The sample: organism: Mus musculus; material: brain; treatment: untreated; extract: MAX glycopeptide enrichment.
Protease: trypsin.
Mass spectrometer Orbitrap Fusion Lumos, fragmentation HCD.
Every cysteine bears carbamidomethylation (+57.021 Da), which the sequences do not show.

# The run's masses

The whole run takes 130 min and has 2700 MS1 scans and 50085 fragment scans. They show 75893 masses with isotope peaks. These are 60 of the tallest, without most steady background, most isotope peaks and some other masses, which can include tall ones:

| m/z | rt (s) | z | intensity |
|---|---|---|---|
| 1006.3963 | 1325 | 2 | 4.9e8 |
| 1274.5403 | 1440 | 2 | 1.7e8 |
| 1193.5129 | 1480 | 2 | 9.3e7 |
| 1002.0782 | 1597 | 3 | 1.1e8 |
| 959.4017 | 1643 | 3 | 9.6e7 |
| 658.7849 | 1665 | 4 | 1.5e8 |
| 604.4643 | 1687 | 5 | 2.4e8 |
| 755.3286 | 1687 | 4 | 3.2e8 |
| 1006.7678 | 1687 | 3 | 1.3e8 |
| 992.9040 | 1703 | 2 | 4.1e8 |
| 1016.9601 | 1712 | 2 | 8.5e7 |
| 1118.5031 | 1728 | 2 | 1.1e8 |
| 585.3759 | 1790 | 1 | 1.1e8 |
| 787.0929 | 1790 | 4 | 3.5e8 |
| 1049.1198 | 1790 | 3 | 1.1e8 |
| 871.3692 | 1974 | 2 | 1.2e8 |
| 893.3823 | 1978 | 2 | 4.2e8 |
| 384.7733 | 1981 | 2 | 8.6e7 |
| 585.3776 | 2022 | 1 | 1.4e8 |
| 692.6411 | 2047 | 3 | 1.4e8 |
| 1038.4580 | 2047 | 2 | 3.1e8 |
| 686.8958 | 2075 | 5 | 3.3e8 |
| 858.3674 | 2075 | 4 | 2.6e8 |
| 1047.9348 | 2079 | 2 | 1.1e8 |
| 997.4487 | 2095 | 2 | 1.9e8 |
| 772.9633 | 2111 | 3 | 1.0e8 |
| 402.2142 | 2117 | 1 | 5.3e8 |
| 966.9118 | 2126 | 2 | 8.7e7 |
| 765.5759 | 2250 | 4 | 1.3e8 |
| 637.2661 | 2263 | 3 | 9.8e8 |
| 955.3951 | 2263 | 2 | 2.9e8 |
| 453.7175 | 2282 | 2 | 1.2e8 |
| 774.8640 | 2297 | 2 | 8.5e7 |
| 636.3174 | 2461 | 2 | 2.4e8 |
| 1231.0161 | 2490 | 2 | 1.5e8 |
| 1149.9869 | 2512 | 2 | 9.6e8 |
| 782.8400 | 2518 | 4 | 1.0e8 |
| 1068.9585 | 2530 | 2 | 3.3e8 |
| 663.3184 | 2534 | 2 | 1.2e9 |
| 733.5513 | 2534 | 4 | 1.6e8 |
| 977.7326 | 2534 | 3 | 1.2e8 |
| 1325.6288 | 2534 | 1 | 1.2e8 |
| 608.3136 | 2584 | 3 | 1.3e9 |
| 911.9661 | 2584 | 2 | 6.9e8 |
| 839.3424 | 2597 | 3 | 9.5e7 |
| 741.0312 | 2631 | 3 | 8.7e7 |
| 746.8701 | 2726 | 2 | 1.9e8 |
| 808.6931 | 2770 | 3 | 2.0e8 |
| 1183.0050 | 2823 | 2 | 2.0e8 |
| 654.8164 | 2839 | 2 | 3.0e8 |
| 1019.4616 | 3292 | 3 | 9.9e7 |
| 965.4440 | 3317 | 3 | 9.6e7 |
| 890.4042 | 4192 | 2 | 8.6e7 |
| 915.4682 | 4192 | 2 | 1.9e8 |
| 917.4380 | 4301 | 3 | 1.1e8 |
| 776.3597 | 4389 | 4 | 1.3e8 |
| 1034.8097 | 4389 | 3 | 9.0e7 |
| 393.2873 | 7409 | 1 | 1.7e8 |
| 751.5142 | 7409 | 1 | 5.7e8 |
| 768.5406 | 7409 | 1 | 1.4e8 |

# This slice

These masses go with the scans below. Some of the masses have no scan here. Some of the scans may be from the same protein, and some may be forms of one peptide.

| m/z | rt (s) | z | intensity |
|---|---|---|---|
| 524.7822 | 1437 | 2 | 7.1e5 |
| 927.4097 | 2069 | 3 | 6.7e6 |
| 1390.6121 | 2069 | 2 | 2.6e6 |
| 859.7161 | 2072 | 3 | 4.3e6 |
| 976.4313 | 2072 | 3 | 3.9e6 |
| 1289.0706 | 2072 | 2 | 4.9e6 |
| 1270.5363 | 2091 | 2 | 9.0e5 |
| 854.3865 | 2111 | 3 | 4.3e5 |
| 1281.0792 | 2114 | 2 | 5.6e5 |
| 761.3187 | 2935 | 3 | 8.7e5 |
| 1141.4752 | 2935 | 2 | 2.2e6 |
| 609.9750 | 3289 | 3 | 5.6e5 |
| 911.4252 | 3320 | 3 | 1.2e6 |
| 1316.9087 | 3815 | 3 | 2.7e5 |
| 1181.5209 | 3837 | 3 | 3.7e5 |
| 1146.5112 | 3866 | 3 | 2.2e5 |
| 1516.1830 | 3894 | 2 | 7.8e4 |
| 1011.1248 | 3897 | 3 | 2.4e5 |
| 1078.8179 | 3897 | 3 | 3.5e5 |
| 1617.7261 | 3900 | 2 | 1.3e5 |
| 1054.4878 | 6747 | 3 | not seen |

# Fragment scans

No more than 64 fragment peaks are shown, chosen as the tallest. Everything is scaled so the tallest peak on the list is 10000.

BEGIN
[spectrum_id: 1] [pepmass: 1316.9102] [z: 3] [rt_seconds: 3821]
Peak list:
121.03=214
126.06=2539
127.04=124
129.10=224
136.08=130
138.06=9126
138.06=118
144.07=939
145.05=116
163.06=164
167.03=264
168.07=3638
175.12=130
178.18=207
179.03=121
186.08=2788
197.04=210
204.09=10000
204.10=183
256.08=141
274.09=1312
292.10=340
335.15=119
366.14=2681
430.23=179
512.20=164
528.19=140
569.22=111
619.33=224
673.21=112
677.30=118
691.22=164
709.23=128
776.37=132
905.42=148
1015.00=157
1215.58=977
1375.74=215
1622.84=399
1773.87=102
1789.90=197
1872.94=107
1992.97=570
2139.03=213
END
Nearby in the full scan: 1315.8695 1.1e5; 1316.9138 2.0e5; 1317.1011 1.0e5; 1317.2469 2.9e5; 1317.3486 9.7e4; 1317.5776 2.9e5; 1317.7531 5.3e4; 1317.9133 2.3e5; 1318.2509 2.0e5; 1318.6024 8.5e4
Proposed peptide: FLNVTPNVEVNVECR with an N-glycan of about 2159 Da, composition not settled (prob. 0.90)
Protein: Sodium/potassium-transporting ATPase subunit beta-2 (Atp1b2, P14231)
Peak identities: [(138.06, "oxonium HexNAc fragment"), (144.07, "oxonium HexNAc fragment"), (168.07, "oxonium HexNAc-2H2O"), (175.12, "y1"), (186.08, "oxonium HexNAc-H2O"), (204.09, "oxonium HexNAc"), (335.15, "y2"), (366.14, "oxonium HexHexNAc"), (512.20, "oxonium HexHexNAcFuc"), (528.19, "oxonium Hex2HexNAc"), (677.30, "y5"), (776.37, "y6"), (905.42, "y7"), (1215.58, "y10"), (1789.90, "Y0"), (1992.97, "Y1"), (2139.03, "Y1+Fuc")]

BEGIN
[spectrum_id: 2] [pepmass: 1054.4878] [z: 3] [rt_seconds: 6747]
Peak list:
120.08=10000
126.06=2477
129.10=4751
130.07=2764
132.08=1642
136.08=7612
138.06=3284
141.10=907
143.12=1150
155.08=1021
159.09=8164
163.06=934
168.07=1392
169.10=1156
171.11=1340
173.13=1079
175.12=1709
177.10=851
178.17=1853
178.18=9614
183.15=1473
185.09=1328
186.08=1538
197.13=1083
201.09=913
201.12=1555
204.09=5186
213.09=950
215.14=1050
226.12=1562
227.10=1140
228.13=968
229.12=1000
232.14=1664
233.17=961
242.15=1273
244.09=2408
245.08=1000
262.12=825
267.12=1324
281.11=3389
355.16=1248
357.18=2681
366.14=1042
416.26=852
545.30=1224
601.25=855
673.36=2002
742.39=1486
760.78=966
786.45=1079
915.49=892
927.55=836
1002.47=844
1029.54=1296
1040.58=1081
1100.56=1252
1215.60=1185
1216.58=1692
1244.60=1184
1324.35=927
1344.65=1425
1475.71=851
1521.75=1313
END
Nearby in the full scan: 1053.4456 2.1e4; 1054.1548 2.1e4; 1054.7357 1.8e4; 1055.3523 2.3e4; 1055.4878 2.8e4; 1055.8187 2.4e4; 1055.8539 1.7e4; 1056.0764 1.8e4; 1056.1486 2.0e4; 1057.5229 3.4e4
Proposed peptide: IDQIEDLQDQLEDMMEDANEIQEALGR (prob. 0.99)
Protein: Charged multivesicular body protein 5 (Chmp5, Q9D7S9)
Peak identities: [(175.12, "y1"), (201.12, "a2"), (229.12, "b2"), (232.14, "y2"), (357.18, "b3"), (416.26, "y4"), (545.30, "y5"), (673.36, "y6"), (786.45, "y7"), (915.49, "y8"), (1029.54, "y9"), (1100.56, "y10"), (1215.60, "y11"), (1344.65, "y12")]

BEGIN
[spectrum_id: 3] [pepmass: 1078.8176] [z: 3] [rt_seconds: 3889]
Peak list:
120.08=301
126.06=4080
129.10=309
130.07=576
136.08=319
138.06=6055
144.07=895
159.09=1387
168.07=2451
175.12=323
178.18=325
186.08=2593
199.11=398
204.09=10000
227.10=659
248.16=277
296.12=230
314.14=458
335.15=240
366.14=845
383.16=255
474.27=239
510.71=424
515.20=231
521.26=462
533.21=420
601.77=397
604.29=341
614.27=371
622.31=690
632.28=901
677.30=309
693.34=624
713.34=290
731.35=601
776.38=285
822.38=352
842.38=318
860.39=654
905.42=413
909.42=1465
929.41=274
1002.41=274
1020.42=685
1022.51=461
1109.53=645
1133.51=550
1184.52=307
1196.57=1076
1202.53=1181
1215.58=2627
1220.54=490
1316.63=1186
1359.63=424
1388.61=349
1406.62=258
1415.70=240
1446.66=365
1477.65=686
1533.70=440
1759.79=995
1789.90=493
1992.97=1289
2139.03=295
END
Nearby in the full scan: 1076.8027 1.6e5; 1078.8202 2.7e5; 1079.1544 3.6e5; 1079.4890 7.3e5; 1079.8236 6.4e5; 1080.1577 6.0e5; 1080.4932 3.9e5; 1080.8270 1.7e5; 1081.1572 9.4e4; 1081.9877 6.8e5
Proposed peptide: FLN[Glycan:HexNAc4Hex3Fuc1]VTPNVEVNVECR (prob. 0.90)
Protein: Sodium/potassium-transporting ATPase subunit beta-2 (Atp1b2, P14231)
Peak identities: [(120.08, "imm. F"), (138.06, "oxonium HexNAc fragment"), (144.07, "oxonium HexNAc fragment"), (168.07, "oxonium HexNAc-2H2O"), (175.12, "y1"), (186.08, "oxonium HexNAc-H2O"), (199.11, "internal TP"), (204.09, "oxonium HexNAc"), (335.15, "y2"), (366.14, "oxonium HexHexNAc"), (474.27, "b4"), (677.30, "y5"), (776.38, "y6"), (905.42, "y7"), (1215.58, "y10"), (1316.63, "y11"), (1415.70, "y12"), (1789.90, "Y0"), (1992.97, "Y1"), (2139.03, "Y1+Fuc")]

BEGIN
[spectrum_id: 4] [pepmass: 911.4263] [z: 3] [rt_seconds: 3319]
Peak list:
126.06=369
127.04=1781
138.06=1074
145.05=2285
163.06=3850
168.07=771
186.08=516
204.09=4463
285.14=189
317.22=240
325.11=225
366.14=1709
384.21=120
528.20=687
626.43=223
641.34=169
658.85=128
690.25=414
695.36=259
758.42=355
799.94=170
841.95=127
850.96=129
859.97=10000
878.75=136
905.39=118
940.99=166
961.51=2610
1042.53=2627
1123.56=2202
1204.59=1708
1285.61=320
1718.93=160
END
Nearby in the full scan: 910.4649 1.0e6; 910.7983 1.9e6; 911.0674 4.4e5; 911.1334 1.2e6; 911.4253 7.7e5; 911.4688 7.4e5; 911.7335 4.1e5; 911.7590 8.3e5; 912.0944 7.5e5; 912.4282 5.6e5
Proposed peptide: FHVN[Glycan:HexNAc2Hex5]YTQPLVAVK (prob. 0.90)
Protein: Sodium/potassium-transporting ATPase subunit beta-2 (Atp1b2, P14231)
Peak identities: [(138.06, "oxonium HexNAc fragment"), (168.07, "oxonium HexNAc-2H2O"), (186.08, "oxonium HexNAc-H2O"), (204.09, "oxonium HexNAc"), (285.14, "b2"), (317.22, "y3"), (366.14, "oxonium HexHexNAc"), (384.21, "b3"), (528.20, "oxonium Hex2HexNAc"), (626.43, "y6"), (641.34, "Y2^3"), (695.36, "Y3^3"), (758.42, "Y0^2"), (859.97, "Y1^2"), (961.51, "Y2^2"), (1042.53, "Y3^2"), (1123.56, "Y4^2"), (1204.59, "Y5^2"), (1718.93, "Y1")]

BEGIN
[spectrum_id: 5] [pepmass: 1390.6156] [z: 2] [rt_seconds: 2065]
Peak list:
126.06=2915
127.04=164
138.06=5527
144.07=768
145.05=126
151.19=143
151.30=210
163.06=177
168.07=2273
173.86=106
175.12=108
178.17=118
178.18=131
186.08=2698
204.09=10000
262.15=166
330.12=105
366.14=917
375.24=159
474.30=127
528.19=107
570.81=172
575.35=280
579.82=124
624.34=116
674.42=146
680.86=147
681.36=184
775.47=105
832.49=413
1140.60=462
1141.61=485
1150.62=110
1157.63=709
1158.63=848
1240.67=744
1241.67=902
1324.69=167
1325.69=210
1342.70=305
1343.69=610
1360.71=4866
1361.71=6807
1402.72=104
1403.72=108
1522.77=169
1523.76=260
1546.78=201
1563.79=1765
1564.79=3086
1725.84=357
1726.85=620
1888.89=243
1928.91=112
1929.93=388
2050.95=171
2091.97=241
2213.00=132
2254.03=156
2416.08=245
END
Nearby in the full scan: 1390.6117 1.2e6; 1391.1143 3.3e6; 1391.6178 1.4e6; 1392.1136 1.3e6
Proposed peptide: NPN[Glycan:HexNAc4Hex5]GTVTVISR (prob. 0.90)
Protein: Nectin-1 (Nectin1, Q9JKF6)
Peak identities: [(138.06, "oxonium HexNAc fragment"), (144.07, "oxonium HexNAc fragment"), (168.07, "oxonium HexNAc-2H2O"), (175.12, "y1"), (186.08, "oxonium HexNAc-H2O"), (204.09, "oxonium HexNAc"), (262.15, "y2"), (366.14, "oxonium HexHexNAc"), (375.24, "y3"), (474.30, "y4"), (528.19, "oxonium Hex2HexNAc"), (575.35, "y5"), (674.42, "y6"), (680.86, "Y1^2"), (681.36, "Y1^2+i"), (775.47, "y7"), (832.49, "y8"), (1157.63, "Y0"), (1158.63, "Y0+i"), (1360.71, "Y1"), (1361.71, "Y1+i"), (1563.79, "Y2"), (1564.79, "Y2+i"), (1725.84, "Y3"), (1726.85, "Y3+i")]

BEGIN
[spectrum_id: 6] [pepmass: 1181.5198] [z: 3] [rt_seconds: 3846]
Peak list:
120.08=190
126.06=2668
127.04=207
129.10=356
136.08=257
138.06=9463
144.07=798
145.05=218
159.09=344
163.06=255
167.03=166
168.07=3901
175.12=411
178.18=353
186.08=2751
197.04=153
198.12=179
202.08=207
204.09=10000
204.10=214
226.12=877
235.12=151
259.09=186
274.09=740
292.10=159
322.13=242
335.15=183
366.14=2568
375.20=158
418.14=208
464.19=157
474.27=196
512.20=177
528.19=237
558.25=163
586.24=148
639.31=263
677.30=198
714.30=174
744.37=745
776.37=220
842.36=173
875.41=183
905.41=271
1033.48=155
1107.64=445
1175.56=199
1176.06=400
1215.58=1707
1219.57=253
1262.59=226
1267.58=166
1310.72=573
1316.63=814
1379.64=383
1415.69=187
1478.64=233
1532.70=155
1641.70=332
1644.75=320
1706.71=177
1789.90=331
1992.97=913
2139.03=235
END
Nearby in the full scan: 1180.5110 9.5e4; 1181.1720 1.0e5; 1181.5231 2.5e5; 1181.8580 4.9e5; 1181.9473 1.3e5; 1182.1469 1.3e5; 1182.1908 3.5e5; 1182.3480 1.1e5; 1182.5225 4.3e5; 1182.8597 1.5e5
Proposed peptide: FLNVTPNVEVNVECR, glycosylated (about 1753 Da of glycan, composition uncertain) (prob. 0.90)
Protein: Sodium/potassium-transporting ATPase subunit beta-2 (Atp1b2, P14231)
Peak identities: [(120.08, "imm. F"), (138.06, "oxonium HexNAc fragment"), (144.07, "oxonium HexNAc fragment"), (168.07, "oxonium HexNAc-2H2O"), (175.12, "y1"), (186.08, "oxonium HexNAc-H2O"), (204.09, "oxonium HexNAc"), (335.15, "y2"), (366.14, "oxonium HexHexNAc"), (375.20, "b3"), (464.19, "y3"), (474.27, "b4"), (512.20, "oxonium HexHexNAcFuc"), (528.19, "oxonium Hex2HexNAc"), (677.30, "y5"), (776.37, "y6"), (905.41, "y7"), (1215.58, "y10"), (1316.63, "y11"), (1415.69, "y12"), (1789.90, "Y0"), (1992.97, "Y1"), (2139.03, "Y1+Fuc")]

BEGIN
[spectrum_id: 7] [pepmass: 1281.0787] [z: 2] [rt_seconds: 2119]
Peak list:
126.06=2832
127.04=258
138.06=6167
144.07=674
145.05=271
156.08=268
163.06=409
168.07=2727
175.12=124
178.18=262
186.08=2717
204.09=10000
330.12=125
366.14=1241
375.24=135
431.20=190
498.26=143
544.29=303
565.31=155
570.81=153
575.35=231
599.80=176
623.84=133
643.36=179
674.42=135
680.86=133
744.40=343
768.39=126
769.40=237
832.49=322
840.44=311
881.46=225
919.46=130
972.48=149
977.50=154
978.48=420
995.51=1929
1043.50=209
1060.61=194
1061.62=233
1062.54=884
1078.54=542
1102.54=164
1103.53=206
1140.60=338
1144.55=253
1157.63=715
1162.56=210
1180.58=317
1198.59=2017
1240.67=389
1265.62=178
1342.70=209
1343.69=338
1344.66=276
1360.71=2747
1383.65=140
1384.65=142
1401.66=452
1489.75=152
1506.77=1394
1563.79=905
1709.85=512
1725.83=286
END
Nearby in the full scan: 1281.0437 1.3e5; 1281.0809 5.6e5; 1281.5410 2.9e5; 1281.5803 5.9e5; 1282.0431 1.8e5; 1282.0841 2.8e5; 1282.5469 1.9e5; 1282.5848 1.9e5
Proposed peptide: NPN[Glycan:HexNAc3Hex4Fuc1]GTVTVISR (prob. 0.90)
Protein: Nectin-1 (Nectin1, Q9JKF6)
Peak identities: [(138.06, "oxonium HexNAc fragment"), (144.07, "oxonium HexNAc fragment"), (168.07, "oxonium HexNAc-2H2O"), (175.12, "y1"), (186.08, "oxonium HexNAc-H2O"), (204.09, "oxonium HexNAc"), (366.14, "oxonium HexHexNAc"), (375.24, "y3"), (575.35, "y5"), (674.42, "y6"), (680.86, "Y1^2"), (832.49, "y8"), (1157.63, "Y0"), (1360.71, "Y1"), (1506.77, "Y1+Fuc"), (1563.79, "Y2"), (1709.85, "Y2+Fuc"), (1725.83, "Y3")]

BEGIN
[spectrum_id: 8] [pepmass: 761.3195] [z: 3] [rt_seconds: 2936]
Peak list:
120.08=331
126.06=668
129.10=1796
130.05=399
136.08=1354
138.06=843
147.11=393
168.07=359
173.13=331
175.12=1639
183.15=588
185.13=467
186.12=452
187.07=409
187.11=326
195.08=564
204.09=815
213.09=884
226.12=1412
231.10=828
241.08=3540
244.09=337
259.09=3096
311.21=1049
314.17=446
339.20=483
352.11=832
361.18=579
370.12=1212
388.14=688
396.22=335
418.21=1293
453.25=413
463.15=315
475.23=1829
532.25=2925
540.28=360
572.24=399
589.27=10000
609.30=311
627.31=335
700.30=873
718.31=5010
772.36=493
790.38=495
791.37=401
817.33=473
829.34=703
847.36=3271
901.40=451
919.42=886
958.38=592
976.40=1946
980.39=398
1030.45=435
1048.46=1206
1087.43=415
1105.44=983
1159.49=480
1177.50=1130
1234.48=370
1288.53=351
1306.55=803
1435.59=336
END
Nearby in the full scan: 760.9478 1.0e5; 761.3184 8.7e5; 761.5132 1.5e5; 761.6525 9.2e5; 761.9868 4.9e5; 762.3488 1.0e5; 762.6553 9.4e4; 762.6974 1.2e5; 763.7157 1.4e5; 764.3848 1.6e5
Proposed peptide: AGPLGGSSYEEEEEEEGGGGGER (prob. 0.99)
Protein: Nectin-1 (Nectin1, Q9JKF6)
Peak identities: [(136.08, "imm. Y"), (175.12, "y1"), (187.07, "internal EG"), (226.12, "b3"), (231.10, "internal EE-28"), (241.08, "internal EE-18"), (244.09, "internal EGG"), (259.09, "internal EE"), (311.21, "a4"), (339.20, "b4"), (361.18, "y3"), (370.12, "internal EEE-18"), (388.14, "internal EEE"), (396.22, "b5"), (418.21, "y4"), (453.25, "b6"), (475.23, "y5"), (532.25, "y6"), (540.28, "b7"), (572.24, "y7-17"), (589.27, "y7"), (609.30, "b8-18"), (627.31, "b8"), (700.30, "y8-18"), (718.31, "y8"), (772.36, "b9-18"), (790.38, "b9"), (829.34, "y9-18"), (847.36, "y9"), (901.40, "b10-18"), (919.42, "b10"), (958.38, "y10-18"), (976.40, "y10"), (1030.45, "b11-18"), (1048.46, "b11"), (1087.43, "y11-18"), (1105.44, "y11"), (1159.49, "b12-18"), (1177.50, "b12"), (1234.48, "y12"), (1288.53, "b13-18"), (1306.55, "b13"), (1435.59, "b14")]

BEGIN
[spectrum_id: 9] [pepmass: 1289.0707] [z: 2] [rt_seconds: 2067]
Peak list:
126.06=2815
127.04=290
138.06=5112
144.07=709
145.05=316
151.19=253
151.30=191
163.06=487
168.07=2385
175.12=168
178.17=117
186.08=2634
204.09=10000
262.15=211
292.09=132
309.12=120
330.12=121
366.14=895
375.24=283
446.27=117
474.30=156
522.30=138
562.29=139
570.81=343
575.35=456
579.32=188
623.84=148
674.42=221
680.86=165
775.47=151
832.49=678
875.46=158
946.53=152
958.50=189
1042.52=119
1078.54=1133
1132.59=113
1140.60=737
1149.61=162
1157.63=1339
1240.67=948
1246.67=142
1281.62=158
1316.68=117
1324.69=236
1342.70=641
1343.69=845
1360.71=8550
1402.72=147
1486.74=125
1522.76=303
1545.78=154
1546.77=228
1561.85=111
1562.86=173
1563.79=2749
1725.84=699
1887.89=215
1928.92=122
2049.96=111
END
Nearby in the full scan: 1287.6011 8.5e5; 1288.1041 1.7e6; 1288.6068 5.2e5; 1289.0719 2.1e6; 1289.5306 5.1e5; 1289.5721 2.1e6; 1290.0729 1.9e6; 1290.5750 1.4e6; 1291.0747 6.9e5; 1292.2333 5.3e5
Proposed peptide: NPN[Glycan:HexNAc3Hex5]GTVTVISR (prob. 0.90)
Protein: Nectin-1 (Nectin1, Q9JKF6)
Peak identities: [(138.06, "oxonium HexNAc fragment"), (144.07, "oxonium HexNAc fragment"), (168.07, "oxonium HexNAc-2H2O"), (175.12, "y1"), (186.08, "oxonium HexNAc-H2O"), (204.09, "oxonium HexNAc"), (262.15, "y2"), (309.12, "b3-17"), (366.14, "oxonium HexHexNAc"), (375.24, "y3"), (474.30, "y4"), (522.30, "y10^2"), (575.35, "y5"), (579.32, "Y0^2"), (674.42, "y6"), (680.86, "Y1^2"), (775.47, "y7"), (832.49, "y8"), (946.53, "y9"), (1157.63, "Y0"), (1360.71, "Y1"), (1563.79, "Y2"), (1725.84, "Y3"), (1887.89, "Y4"), (2049.96, "Y5")]

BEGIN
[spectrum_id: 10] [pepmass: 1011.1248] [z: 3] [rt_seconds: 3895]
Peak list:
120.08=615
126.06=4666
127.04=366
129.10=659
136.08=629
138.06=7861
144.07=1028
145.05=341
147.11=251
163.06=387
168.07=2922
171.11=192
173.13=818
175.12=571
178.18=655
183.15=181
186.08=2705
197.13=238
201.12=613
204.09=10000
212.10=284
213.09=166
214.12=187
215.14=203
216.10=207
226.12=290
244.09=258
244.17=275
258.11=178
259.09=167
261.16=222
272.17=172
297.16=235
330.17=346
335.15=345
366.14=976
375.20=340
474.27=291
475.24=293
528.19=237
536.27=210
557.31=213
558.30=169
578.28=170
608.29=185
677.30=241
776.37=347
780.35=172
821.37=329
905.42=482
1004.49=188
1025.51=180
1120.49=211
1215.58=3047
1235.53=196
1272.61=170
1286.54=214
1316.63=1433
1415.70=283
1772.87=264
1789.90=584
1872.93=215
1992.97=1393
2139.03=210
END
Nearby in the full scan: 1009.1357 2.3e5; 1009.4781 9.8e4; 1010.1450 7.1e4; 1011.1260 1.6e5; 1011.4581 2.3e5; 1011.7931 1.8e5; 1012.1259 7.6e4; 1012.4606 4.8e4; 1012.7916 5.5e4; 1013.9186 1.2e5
Proposed peptide: FLN[Glycan:HexNAc3Hex3Fuc1]VTPNVEVNVECR (prob. 0.90)
Protein: Sodium/potassium-transporting ATPase subunit beta-2 (Atp1b2, P14231)
Peak identities: [(120.08, "imm. F"), (138.06, "oxonium HexNAc fragment"), (144.07, "oxonium HexNAc fragment"), (168.07, "oxonium HexNAc-2H2O"), (173.13, "internal VT-28"), (175.12, "y1"), (186.08, "oxonium HexNAc-H2O"), (201.12, "internal VT"), (204.09, "oxonium HexNAc"), (212.10, "internal PN"), (214.12, "internal NV"), (261.16, "b2"), (335.15, "y2"), (366.14, "oxonium HexHexNAc"), (375.20, "b3"), (474.27, "b4"), (528.19, "oxonium Hex2HexNAc"), (557.31, "b5-18"), (558.30, "b5-17"), (608.29, "y10^2"), (677.30, "y5"), (776.37, "y6"), (905.42, "y7"), (1004.49, "y8"), (1215.58, "y10"), (1316.63, "y11"), (1415.70, "y12"), (1789.90, "Y0"), (1992.97, "Y1"), (2139.03, "Y1+Fuc")]

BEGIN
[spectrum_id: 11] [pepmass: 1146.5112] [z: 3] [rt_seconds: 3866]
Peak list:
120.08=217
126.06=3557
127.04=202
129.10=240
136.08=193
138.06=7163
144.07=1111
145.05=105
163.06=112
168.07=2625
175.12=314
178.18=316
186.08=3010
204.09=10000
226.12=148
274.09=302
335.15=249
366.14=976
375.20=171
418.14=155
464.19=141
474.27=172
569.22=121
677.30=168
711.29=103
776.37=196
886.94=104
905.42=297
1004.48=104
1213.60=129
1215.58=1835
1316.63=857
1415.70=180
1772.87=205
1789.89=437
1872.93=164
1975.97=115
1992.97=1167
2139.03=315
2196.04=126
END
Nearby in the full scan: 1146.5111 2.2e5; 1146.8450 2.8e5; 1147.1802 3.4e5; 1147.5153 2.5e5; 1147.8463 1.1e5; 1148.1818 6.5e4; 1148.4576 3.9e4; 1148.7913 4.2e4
Proposed peptide: FLN[Glycan:HexNAc5Hex3Fuc1]VTPNVEVNVECR (prob. 0.90)
Protein: Sodium/potassium-transporting ATPase subunit beta-2 (Atp1b2, P14231)
Peak identities: [(120.08, "imm. F"), (138.06, "oxonium HexNAc fragment"), (144.07, "oxonium HexNAc fragment"), (168.07, "oxonium HexNAc-2H2O"), (175.12, "y1"), (186.08, "oxonium HexNAc-H2O"), (204.09, "oxonium HexNAc"), (335.15, "y2"), (366.14, "oxonium HexHexNAc"), (375.20, "b3"), (464.19, "y3"), (474.27, "b4"), (677.30, "y5"), (776.37, "y6"), (905.42, "y7"), (1004.48, "y8"), (1215.58, "y10"), (1316.63, "y11"), (1415.70, "y12"), (1789.89, "Y0"), (1992.97, "Y1"), (2139.03, "Y1+Fuc"), (2196.04, "Y2")]

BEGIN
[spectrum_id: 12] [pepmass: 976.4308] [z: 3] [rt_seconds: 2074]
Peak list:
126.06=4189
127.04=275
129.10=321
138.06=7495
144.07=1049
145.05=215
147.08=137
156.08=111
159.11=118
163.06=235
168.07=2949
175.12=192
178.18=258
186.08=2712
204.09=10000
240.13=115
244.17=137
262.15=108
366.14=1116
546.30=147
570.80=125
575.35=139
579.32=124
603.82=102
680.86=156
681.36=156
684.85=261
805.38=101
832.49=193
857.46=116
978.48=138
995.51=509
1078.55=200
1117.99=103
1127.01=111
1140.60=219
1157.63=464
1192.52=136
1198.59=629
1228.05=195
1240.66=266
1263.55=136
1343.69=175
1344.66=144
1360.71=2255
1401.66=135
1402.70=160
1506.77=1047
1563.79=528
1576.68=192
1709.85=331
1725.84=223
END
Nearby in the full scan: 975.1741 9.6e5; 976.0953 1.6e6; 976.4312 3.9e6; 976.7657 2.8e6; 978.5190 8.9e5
Proposed peptide: NPN[Glycan:HexNAc4Hex5Fuc1]GTVTVISR with an M+1 precursor (prob. 0.90)
Protein: Nectin-1 (Nectin1, Q9JKF6)
Peak identities: [(138.06, "oxonium HexNAc fragment"), (144.07, "oxonium HexNAc fragment"), (168.07, "oxonium HexNAc-2H2O"), (175.12, "y1"), (186.08, "oxonium HexNAc-H2O"), (204.09, "oxonium HexNAc"), (262.15, "y2"), (366.14, "oxonium HexHexNAc"), (575.35, "y5"), (579.32, "Y0^2"), (680.86, "Y1^2"), (681.36, "Y1^2+i"), (832.49, "y8"), (1157.63, "Y0"), (1360.71, "Y1"), (1506.77, "Y1+Fuc"), (1563.79, "Y2"), (1709.85, "Y2+Fuc"), (1725.84, "Y3")]

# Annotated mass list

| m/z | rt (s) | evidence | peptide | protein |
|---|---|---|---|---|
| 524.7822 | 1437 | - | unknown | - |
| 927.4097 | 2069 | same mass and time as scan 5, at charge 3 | NPN[Glycan:HexNAc4Hex5]GTVTVISR | Nectin1 |
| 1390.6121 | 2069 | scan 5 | NPN[Glycan:HexNAc4Hex5]GTVTVISR | Nectin1 |
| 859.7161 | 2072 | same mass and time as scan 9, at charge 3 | NPN[Glycan:HexNAc3Hex5]GTVTVISR | Nectin1 |
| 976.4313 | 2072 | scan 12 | NPN[Glycan:HexNAc4Hex5Fuc1]GTVTVISR with an M+1 precursor | Nectin1 |
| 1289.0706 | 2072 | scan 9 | NPN[Glycan:HexNAc3Hex5]GTVTVISR | Nectin1 |
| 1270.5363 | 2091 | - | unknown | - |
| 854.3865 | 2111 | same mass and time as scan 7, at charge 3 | NPN[Glycan:HexNAc3Hex4Fuc1]GTVTVISR | Nectin1 |
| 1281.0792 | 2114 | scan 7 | NPN[Glycan:HexNAc3Hex4Fuc1]GTVTVISR | Nectin1 |
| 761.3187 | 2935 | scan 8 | AGPLGGSSYEEEEEEEGGGGGER | Nectin1 |
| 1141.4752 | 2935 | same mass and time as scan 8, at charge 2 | AGPLGGSSYEEEEEEEGGGGGER | Nectin1 |
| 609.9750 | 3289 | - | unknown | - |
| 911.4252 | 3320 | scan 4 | FHVN[Glycan:HexNAc2Hex5]YTQPLVAVK | Atp1b2 |
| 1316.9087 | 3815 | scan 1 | FLNVTPNVEVNVECR carrying about 2159 Da of N-glycan of unsettled composition | Atp1b2 |
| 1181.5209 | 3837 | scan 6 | FLNVTPNVEVNVECR plus an N-glycan near 1753 Da; its composition is open | Atp1b2 |
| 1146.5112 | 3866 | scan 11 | FLN[Glycan:HexNAc5Hex3Fuc1]VTPNVEVNVECR | Atp1b2 |
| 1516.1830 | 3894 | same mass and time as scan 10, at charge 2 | FLN[Glycan:HexNAc3Hex3Fuc1]VTPNVEVNVECR | Atp1b2 |
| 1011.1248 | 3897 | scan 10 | FLN[Glycan:HexNAc3Hex3Fuc1]VTPNVEVNVECR | Atp1b2 |
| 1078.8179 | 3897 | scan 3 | FLN[Glycan:HexNAc4Hex3Fuc1]VTPNVEVNVECR | Atp1b2 |
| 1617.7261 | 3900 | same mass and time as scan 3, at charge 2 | FLN[Glycan:HexNAc4Hex3Fuc1]VTPNVEVNVECR | Atp1b2 |
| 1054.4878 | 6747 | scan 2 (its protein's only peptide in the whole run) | IDQIEDLQDQLEDMMEDANEIQEALGR | Chmp5 (rests on one peptide) |

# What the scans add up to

- Scans 1, 3, 4, 6, 10 and 11: 2 peptides of Sodium/potassium-transporting ATPase subunit beta-2 (Atp1b2, P14231). These scans cover residues 235-262 of its 290 residues.
- Scans 5, 7, 8, 9 and 12: 2 peptides of Nectin-1 (Nectin1, Q9JKF6). These scans cover residues 200-210 and 427-449 of its 515 residues.